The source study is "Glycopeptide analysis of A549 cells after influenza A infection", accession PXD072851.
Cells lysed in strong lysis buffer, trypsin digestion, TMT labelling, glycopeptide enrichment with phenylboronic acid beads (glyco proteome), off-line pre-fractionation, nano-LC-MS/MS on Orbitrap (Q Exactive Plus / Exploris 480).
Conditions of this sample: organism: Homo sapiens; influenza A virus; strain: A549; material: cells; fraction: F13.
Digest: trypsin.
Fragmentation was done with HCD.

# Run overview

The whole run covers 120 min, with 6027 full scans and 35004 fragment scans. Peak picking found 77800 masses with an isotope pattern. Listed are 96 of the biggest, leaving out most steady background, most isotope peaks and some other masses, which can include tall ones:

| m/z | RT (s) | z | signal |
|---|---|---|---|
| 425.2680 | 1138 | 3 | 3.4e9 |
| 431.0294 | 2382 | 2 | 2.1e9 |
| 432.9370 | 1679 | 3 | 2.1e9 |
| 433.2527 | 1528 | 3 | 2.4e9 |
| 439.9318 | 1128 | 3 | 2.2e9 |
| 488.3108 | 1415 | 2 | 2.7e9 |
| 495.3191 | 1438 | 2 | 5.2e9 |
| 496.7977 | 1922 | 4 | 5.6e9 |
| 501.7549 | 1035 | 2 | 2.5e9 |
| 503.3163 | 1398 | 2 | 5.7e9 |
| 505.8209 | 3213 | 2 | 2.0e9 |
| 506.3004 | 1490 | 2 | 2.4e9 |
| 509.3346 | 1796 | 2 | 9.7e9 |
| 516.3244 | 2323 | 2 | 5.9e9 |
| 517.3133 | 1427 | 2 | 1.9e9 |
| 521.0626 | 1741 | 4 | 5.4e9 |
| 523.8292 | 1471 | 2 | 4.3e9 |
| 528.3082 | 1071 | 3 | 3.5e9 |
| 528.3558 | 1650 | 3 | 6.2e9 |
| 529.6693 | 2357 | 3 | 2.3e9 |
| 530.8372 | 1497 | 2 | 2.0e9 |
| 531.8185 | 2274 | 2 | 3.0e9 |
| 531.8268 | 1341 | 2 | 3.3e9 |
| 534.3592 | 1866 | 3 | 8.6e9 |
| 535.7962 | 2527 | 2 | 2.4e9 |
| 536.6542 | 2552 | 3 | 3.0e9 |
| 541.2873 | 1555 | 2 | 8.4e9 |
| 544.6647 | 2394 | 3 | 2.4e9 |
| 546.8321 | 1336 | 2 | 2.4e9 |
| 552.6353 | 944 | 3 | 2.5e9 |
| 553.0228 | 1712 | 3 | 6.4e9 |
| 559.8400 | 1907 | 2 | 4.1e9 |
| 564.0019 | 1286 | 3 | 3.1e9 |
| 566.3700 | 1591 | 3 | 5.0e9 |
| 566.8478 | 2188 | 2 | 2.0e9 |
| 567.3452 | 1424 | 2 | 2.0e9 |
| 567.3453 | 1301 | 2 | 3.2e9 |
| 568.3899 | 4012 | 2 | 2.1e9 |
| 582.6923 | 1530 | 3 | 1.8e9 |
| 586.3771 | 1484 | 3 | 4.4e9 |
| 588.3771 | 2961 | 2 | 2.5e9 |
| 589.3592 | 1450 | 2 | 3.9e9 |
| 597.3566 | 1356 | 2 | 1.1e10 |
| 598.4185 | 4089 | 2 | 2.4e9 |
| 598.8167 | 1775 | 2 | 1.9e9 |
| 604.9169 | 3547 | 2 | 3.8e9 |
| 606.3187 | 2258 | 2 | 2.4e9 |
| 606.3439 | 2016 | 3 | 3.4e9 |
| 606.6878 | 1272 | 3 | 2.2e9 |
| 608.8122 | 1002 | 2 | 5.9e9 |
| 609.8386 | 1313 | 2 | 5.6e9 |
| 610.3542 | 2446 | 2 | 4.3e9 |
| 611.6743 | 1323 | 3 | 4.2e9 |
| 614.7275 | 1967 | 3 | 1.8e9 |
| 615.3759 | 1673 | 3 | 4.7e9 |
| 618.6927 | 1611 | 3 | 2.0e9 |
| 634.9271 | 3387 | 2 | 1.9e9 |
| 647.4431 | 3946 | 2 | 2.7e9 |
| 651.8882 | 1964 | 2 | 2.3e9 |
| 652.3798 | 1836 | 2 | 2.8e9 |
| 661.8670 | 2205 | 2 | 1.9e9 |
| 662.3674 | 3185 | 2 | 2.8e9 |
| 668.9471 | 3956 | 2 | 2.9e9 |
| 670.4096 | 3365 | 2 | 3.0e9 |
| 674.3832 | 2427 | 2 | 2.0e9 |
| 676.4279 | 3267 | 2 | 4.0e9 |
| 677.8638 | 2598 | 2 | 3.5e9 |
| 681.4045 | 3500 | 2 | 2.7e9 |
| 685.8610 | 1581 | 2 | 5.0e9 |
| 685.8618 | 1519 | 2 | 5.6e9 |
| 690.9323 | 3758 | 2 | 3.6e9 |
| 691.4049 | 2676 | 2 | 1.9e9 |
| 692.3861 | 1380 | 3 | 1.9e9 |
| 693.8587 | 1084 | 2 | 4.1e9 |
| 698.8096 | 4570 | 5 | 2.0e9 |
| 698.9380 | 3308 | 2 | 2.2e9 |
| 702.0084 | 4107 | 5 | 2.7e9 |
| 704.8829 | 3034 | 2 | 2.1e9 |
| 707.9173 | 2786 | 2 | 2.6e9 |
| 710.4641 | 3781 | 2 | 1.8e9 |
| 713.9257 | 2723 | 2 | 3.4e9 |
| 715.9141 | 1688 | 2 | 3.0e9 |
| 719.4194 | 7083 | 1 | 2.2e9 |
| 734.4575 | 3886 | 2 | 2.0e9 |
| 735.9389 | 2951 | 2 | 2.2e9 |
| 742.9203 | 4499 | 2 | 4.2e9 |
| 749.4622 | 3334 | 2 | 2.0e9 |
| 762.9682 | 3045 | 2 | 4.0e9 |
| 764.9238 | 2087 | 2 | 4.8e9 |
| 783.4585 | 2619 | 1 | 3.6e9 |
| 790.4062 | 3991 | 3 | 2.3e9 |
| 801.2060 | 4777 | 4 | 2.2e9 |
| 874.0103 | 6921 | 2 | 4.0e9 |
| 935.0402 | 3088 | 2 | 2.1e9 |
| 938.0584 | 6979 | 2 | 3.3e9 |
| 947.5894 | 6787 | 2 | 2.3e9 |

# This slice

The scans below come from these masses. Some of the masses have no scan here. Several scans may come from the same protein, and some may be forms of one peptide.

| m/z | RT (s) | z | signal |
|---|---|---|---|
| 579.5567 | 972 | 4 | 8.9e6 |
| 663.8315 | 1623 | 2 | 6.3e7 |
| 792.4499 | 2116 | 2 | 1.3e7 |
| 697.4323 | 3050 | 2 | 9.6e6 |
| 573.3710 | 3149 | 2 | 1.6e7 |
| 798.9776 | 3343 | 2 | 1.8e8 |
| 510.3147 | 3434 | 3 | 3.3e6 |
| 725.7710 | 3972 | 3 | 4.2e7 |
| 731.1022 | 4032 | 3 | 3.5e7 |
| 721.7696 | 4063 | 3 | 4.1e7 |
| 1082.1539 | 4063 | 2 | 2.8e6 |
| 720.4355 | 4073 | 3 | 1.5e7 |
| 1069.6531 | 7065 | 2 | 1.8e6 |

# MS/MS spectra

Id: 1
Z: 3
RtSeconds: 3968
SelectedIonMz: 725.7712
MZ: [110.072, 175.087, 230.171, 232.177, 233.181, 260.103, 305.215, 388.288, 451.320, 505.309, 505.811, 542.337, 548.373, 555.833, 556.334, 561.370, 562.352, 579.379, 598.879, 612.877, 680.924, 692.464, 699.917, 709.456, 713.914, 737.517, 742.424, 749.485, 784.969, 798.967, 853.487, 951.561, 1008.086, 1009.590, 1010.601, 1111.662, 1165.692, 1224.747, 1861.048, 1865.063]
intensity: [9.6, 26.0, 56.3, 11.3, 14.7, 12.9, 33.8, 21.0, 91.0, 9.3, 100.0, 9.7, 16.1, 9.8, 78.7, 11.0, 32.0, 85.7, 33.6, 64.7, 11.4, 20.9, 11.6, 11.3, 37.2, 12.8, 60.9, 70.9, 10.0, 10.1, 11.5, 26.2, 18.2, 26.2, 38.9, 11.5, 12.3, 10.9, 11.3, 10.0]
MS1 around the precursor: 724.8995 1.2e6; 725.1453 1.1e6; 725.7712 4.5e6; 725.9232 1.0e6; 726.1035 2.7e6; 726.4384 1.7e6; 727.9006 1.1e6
Matches:
1. [TMTpro]-K[TMTpro]SADTLW[Oxidation]GIQK[TMTpro], probability 0.90
Fragment assignments:
260.103  int W[Oxidation]G
305.215  tag ion
451.320  y1
505.811  b4++
556.334  b5++
561.370  y2-H2O
562.352  y2-NH3
579.379  y2
612.877  b6++
692.464  y3
713.914  b7++
737.517  b1
742.424  b8++
749.485  y4
798.967  b9++
951.561  y5
1111.662  b5
1165.692  y7
1224.747  b6

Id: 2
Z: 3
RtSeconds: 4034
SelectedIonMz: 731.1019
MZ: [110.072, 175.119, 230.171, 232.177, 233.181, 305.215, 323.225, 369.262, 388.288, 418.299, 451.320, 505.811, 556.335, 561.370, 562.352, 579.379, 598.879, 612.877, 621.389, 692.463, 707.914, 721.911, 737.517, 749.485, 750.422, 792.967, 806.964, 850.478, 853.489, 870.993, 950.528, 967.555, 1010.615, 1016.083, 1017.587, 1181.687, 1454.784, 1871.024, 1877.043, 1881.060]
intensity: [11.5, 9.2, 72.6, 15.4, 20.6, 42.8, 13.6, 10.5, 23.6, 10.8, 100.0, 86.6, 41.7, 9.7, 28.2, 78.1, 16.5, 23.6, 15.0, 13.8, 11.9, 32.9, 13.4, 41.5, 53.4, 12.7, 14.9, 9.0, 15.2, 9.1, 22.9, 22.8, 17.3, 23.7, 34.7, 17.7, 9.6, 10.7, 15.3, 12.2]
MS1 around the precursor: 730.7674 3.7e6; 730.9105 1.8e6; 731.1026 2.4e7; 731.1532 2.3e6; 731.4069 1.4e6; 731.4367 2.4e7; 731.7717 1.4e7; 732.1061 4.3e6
Against scan 1, this peptide measures about 15.99 Da heavier. Recurring here: scan 1's b1, b4++, b5++, b6++, y1, y2, y3 and y4. Moved by the same mass, divided by the ion's charge: scan 1's b7++ to 721.911, b8++ to 750.422, b9++ to 806.964, y5 to 967.555, y7 to 1181.687.
Matches:
1. [TMTpro]-K[TMTpro]SADTLW[Dioxidation]GIQK[TMTpro], probability 0.90
Fragment assignments:
305.215  tag ion
369.262  b1++
451.320  y1
505.811  b4++
556.335  b5++
561.370  y2-H2O
562.352  y2-NH3
579.379  y2
612.877  b6++
692.463  y3
721.911  b7++
737.517  b1
749.485  y4
750.422  b8++
806.964  b9++
870.993  b10++
950.528  y5-NH3
967.555  y5
1010.615  b4
1181.687  y7
1454.784  y10

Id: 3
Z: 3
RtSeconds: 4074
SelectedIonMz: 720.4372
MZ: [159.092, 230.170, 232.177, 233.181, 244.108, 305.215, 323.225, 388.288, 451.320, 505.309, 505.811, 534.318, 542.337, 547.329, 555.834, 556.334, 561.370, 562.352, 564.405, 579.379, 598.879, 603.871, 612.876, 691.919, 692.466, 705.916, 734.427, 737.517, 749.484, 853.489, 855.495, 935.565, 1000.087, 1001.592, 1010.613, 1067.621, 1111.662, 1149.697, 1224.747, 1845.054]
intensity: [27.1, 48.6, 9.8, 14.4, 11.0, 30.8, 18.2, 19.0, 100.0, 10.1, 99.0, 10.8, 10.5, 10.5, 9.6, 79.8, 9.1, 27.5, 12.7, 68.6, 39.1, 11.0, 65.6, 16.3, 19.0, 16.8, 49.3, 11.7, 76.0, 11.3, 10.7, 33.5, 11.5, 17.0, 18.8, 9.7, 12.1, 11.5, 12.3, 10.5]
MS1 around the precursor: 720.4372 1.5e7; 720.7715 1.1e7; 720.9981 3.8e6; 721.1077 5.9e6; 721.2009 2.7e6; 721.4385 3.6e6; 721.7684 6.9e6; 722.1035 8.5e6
Relative to scan 1, the neutral mass is about 16.00 Da lighter. The peaks in common include that scan's b5, b5++, b6, b6++, y1, y2, y3 and y4. Shifted by that mass, divided by the ion's charge: that scan's b7++ to 705.916, b8++ to 734.427, y5 to 935.565, y7 to 1149.697.
Matches:
1. [TMTpro]-K[TMTpro]SADTLWGIQK[TMTpro], probability 0.99
Fragment assignments:
159.092  imm W
244.108  int WG
305.215  tag ion
451.320  y1
505.811  b4++
547.329  b5-H2O++
556.334  b5++
561.370  y2-H2O
562.352  y2-NH3
579.379  y2
603.871  b6-H2O++
612.876  b6++
692.466  y3
705.916  b7++
734.427  b8++
737.517  b1
749.484  y4
935.565  y5
1010.613  b4
1111.662  b5
1149.697  y7
1224.747  b6

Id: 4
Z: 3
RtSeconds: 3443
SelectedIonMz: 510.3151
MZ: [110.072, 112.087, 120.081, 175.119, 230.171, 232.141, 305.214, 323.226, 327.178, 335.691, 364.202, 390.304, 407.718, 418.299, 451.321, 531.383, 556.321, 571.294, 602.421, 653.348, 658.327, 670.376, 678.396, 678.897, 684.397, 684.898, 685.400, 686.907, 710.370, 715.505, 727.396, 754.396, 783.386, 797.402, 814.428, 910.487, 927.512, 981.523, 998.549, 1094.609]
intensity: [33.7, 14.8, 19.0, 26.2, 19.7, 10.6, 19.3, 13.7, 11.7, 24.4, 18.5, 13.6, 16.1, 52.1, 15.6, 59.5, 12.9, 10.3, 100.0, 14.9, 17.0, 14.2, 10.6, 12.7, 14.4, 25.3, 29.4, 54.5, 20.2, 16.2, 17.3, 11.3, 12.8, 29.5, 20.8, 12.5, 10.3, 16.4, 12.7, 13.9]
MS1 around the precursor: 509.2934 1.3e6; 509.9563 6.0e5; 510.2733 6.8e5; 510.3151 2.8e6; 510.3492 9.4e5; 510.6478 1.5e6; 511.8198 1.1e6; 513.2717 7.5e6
Matches:
1. [TMTpro]-LLALSGPGGGR[Methyl]GR, probability 0.85
Fragment assignments:
112.087  imm R-NH3
175.119  y1
232.141  y2
305.214  tag ion
327.178  y7-NH3++
335.691  y7++
364.202  y8++
390.304  a1
407.718  y9++
418.299  b1
531.383  b2
556.321  y12++
602.421  b3
653.348  y7-NH3
670.376  y7
710.370  y8-NH3
715.505  b4
727.396  y8
797.402  y9-NH3
814.428  y9
910.487  y10-NH3
927.512  y10
981.523  y11-NH3
998.549  y11
1094.609  y12-NH3

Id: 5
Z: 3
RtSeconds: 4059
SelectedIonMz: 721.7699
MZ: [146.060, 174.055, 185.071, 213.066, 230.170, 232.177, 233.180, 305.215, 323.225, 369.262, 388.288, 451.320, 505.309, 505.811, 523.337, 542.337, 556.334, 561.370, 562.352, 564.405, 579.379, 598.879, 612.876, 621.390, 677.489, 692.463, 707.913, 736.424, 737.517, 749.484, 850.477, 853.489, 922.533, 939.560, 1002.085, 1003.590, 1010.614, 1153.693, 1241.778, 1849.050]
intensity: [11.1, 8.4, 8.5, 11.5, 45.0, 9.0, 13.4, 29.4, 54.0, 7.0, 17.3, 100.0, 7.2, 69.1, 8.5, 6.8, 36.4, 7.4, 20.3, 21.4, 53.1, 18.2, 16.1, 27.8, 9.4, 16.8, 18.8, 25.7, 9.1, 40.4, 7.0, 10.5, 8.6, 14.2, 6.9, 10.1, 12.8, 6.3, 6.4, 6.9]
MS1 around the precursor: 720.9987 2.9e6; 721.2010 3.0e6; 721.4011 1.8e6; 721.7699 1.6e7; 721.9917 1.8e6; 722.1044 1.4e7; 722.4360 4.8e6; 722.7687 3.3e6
Against scan 3, the neutral mass is about 4.00 Da heavier. Shared peaks include scan 3's b4, b4++, b5++, b6++, y1, y2, y3 and y4. Moved by the same mass, divided by the ion's charge: scan 3's b7++ to 707.913, b8++ to 736.424, y5 to 939.560, y7 to 1153.693.
Matches:
1. [TMTpro]-K[TMTpro]SADTLW[Trp->Kynurenin]GIQK[TMTpro], probability 0.90
Fragment assignments:
305.215  tag ion
369.262  b1++
451.320  y1
505.811  b4++
556.334  b5++
561.370  y2-H2O
562.352  y2-NH3
579.379  y2
612.876  b6++
692.463  y3
707.913  b7++
736.424  b8++
737.517  b1
749.484  y4
922.533  y5-NH3
939.560  y5
1010.614  b4
1153.693  y7

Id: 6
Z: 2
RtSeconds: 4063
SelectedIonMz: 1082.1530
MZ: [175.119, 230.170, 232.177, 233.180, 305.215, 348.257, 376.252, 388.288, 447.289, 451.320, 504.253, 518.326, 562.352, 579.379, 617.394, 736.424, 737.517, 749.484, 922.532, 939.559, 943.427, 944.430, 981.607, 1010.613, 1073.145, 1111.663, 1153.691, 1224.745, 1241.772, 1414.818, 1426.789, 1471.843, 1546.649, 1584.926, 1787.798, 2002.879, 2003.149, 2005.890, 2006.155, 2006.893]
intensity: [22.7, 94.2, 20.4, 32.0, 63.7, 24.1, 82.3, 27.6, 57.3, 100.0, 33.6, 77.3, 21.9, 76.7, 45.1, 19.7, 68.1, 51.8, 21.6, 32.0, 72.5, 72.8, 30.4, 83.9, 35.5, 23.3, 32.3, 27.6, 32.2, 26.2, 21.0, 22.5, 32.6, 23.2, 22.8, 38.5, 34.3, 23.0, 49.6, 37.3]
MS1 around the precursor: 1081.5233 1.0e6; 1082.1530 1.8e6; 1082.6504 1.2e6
The same neutral mass as scan 5, in a different charge state and at about the same time. The peaks in common include that scan's b1, b4, b8++, y1, y2, y4, y5 and y7.
Matches:
1. [TMTpro]-K[TMTpro]SADTLW[Trp->Kynurenin]GIQK[TMTpro], probability 0.90
Fragment assignments:
305.215  tag ion
451.320  y1
562.352  y2-NH3
579.379  y2
736.424  b8++
737.517  b1
749.484  y4
922.532  y5-NH3
939.559  y5
1010.613  b4
1073.145  precursor-H2O++
1111.663  b5
1153.691  y7
1224.745  b6
1414.818  b7
1426.789  y10
1471.843  b8
1584.926  b9

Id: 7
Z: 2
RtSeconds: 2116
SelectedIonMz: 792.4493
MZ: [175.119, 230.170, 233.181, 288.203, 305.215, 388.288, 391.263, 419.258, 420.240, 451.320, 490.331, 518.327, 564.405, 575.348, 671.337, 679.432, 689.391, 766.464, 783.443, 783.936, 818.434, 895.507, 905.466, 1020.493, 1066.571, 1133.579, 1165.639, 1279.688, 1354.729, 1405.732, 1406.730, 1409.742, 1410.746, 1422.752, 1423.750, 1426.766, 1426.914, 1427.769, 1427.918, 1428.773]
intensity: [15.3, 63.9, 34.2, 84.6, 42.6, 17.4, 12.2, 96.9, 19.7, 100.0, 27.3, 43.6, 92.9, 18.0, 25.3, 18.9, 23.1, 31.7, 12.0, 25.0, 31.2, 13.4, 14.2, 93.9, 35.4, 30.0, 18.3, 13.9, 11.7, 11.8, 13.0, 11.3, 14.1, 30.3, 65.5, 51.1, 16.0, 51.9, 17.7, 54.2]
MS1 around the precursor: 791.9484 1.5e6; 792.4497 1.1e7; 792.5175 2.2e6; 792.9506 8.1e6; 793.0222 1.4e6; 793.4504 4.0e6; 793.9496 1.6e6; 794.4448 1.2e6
Matches:
1. [TMTpro]-NVGNESDIK[TMTpro], probability 0.99
Fragment assignments:
305.215  tag ion
391.263  a1
419.258  b1
451.320  y1
490.331  a2
518.327  b2
564.405  y2
575.348  b3
679.432  y3
689.391  b4
766.464  y4
783.443  precursor-H2O++
783.936  precursor-NH3++
818.434  b5
895.507  y5
905.466  b6
1020.493  b7
1066.571  y7
1133.579  b8
1165.639  y8

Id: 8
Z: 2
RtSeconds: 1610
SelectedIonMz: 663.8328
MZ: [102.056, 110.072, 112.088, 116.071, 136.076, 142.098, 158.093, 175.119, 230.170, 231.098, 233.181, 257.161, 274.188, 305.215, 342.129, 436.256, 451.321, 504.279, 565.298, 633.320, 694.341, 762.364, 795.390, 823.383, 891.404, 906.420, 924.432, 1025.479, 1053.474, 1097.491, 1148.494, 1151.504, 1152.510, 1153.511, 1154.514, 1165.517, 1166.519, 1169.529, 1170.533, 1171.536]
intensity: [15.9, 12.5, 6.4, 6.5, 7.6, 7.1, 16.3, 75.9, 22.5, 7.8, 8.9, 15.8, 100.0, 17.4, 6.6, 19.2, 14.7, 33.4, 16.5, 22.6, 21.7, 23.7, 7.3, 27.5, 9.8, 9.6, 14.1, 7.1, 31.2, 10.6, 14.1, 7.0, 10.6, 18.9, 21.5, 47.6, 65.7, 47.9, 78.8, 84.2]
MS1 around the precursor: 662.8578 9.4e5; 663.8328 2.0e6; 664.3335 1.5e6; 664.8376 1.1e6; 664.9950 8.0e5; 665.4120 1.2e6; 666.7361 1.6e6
Matches:
1. [TMTpro]-MEEETEVR, probability 0.99
Fragment assignments:
102.056  imm E
112.088  imm R-NH3
158.093  y1-NH3
175.119  y1
231.098  int ET
257.161  y2-NH3
274.188  y2
305.215  tag ion
436.256  b1
504.279  y4
565.298  b2
633.320  y5
694.341  b3
762.364  y6
795.390  a4
823.383  b4
891.404  y7
906.420  b5-H2O
924.432  b5
1025.479  a6
1053.474  b6

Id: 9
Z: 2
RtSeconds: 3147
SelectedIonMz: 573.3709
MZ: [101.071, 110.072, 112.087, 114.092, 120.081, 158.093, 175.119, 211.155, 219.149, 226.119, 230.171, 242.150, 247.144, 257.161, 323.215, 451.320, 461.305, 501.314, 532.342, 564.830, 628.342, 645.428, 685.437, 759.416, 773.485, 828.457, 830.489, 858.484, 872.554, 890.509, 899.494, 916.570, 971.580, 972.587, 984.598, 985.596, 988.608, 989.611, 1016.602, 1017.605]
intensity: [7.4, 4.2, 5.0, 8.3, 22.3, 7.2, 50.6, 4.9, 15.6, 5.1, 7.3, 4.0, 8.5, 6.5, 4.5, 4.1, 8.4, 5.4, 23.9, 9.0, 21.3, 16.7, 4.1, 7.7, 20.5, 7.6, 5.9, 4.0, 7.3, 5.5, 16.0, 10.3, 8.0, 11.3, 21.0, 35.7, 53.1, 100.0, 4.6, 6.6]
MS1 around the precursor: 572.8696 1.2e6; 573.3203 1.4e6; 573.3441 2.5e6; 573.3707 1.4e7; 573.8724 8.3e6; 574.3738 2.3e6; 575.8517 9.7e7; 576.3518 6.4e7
Matches:
1. [TMTpro]-GVALQVVR, probability 0.99
Fragment assignments:
101.071  imm Q
112.087  imm R-NH3
158.093  y1-NH3
175.119  y1
257.161  y2-NH3
461.305  b2
501.314  y4
532.342  b3
645.428  b4
685.437  y6
773.485  b5
872.554  b6

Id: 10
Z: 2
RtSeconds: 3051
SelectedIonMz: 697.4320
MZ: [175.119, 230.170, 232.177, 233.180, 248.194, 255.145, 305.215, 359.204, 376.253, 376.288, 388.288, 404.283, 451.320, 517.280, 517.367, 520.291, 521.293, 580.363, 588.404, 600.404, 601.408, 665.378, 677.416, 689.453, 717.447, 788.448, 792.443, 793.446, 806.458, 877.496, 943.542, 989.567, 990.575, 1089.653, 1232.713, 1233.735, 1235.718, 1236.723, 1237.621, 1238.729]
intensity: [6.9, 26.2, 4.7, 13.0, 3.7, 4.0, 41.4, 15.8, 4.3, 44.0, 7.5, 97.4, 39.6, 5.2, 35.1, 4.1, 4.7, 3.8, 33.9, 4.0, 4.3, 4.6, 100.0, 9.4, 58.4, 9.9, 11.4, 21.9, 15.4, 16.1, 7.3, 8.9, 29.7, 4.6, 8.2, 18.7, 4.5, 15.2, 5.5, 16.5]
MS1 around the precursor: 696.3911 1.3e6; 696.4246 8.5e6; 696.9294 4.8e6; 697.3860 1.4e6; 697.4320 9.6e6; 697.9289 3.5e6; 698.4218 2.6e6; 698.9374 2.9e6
Matches:
1. [TMTpro]-VLAEPEK[TMTpro], probability 0.99
Fragment assignments:
305.215  tag ion
376.288  a1
404.283  b1
451.320  y1
517.367  b2
580.363  y2
588.404  b3
677.416  y3
689.453  a4
717.447  b4
788.448  y4-H2O
806.458  y4
877.496  y5
943.542  b6
990.575  y6

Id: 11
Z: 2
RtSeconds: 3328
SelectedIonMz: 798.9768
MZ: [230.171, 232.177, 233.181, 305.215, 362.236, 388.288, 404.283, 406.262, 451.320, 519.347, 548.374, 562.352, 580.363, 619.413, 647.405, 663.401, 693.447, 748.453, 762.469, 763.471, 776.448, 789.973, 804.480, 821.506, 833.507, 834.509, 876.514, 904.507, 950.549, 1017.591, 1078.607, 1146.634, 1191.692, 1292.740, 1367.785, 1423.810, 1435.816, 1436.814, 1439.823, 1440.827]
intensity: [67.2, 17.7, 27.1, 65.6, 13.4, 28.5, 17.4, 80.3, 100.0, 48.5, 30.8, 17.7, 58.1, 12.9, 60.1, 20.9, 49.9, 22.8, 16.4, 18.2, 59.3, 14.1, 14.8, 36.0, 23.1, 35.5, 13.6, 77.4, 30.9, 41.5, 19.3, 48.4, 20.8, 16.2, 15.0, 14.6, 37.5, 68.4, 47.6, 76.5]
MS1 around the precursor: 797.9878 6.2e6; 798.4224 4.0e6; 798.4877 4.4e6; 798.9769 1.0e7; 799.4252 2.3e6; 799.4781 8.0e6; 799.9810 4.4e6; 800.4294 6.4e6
Matches:
1. [TMTpro]-TLQEQLEK[TMTpro], probability 0.99
Fragment assignments:
305.215  tag ion
406.262  b1
451.320  y1
519.347  b2
562.352  y2-H2O
580.363  y2
619.413  a3
647.405  b3
693.447  y3
748.453  a4
776.448  b4
789.973  precursor-H2O++
804.480  y4-NH3
821.506  y4
876.514  a5
904.507  b5
950.549  y5
1017.591  b6
1078.607  y6
1146.634  b7
1191.692  y7

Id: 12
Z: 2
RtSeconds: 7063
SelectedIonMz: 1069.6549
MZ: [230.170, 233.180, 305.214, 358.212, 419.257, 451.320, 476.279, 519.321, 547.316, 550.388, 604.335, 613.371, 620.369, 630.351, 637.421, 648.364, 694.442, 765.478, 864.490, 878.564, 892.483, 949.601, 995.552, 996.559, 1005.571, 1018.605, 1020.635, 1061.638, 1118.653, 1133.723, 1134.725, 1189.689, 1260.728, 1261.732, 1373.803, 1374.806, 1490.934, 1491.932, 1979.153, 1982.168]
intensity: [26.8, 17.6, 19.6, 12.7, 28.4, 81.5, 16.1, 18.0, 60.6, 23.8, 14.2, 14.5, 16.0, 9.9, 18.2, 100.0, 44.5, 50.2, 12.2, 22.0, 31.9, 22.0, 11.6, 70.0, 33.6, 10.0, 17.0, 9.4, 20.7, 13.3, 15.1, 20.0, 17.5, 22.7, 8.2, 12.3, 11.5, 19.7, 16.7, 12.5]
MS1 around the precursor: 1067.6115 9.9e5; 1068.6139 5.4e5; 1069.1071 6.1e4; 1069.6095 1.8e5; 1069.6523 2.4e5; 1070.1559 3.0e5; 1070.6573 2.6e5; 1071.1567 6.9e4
Matches:
1. [TMTpro]-NGATPFILAAIAGSVK[TMTpro], probability 0.90
Fragment assignments:
305.214  tag ion
358.212  int PFI
419.257  b1
451.320  y1
476.279  b2
519.321  a3
547.316  b3
550.388  y2
613.371  int PFILAA
620.369  a4
630.351  b4-H2O
637.421  y3
648.364  b4
694.442  y4
765.478  y5
864.490  a6
878.564  y6
892.483  b6
949.601  y7
1005.571  b7
1020.635  y8
1118.653  b8
1133.723  y9
1134.725  y9 isotope
1189.689  b9
1260.728  b10
1261.732  b10 isotope
1373.803  b11
1374.806  b11 isotope
1490.934  y12
1491.932  y12 isotope

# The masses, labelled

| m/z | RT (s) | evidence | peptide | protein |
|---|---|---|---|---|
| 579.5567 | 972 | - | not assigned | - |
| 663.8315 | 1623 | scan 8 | [TMTpro]-MEEETEVR | PNN |
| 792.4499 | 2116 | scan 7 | [TMTpro]-NVGNESDIK[TMTpro] | RNASEL |
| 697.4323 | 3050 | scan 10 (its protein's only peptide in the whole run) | [TMTpro]-VLAEPEK[TMTpro] | LRRC8E (rests on one peptide) |
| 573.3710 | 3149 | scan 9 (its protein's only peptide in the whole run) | [TMTpro]-GVALQVVR | NRP2 (rests on one peptide) |
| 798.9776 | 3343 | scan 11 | [TMTpro]-TLQEQLEK[TMTpro] | PNN |
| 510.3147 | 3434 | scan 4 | [TMTpro]-LLALSGPGGGR[Methyl]GR | PNN |
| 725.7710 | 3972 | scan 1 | [TMTpro]-K[TMTpro]SADTLW[Oxidation]GIQK[TMTpro] | LDHA |
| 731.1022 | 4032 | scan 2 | [TMTpro]-K[TMTpro]SADTLW[Dioxidation]GIQK[TMTpro] | LDHA |
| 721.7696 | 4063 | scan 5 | [TMTpro]-K[TMTpro]SADTLW[Trp->Kynurenin]GIQK[TMTpro] | LDHA |
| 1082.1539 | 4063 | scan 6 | [TMTpro]-K[TMTpro]SADTLW[Trp->Kynurenin]GIQK[TMTpro] | LDHA |
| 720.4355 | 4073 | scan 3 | [TMTpro]-K[TMTpro]SADTLWGIQK[TMTpro] | LDHA |
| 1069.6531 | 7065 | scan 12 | [TMTpro]-NGATPFILAAIAGSVK[TMTpro] | RNASEL |

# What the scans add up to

- Scans 4, 8 and 11: 3 peptides of Pinin (PNN, Q9H307). These scans cover residues 7-14, 44-56 and 366-373 of its 717 residues.
- Scans 7 and 12: 2 peptides of 2-5A-dependent ribonuclease (RNASEL, Q05823). These scans cover residues 91-106 and 598-606 of its 741 residues.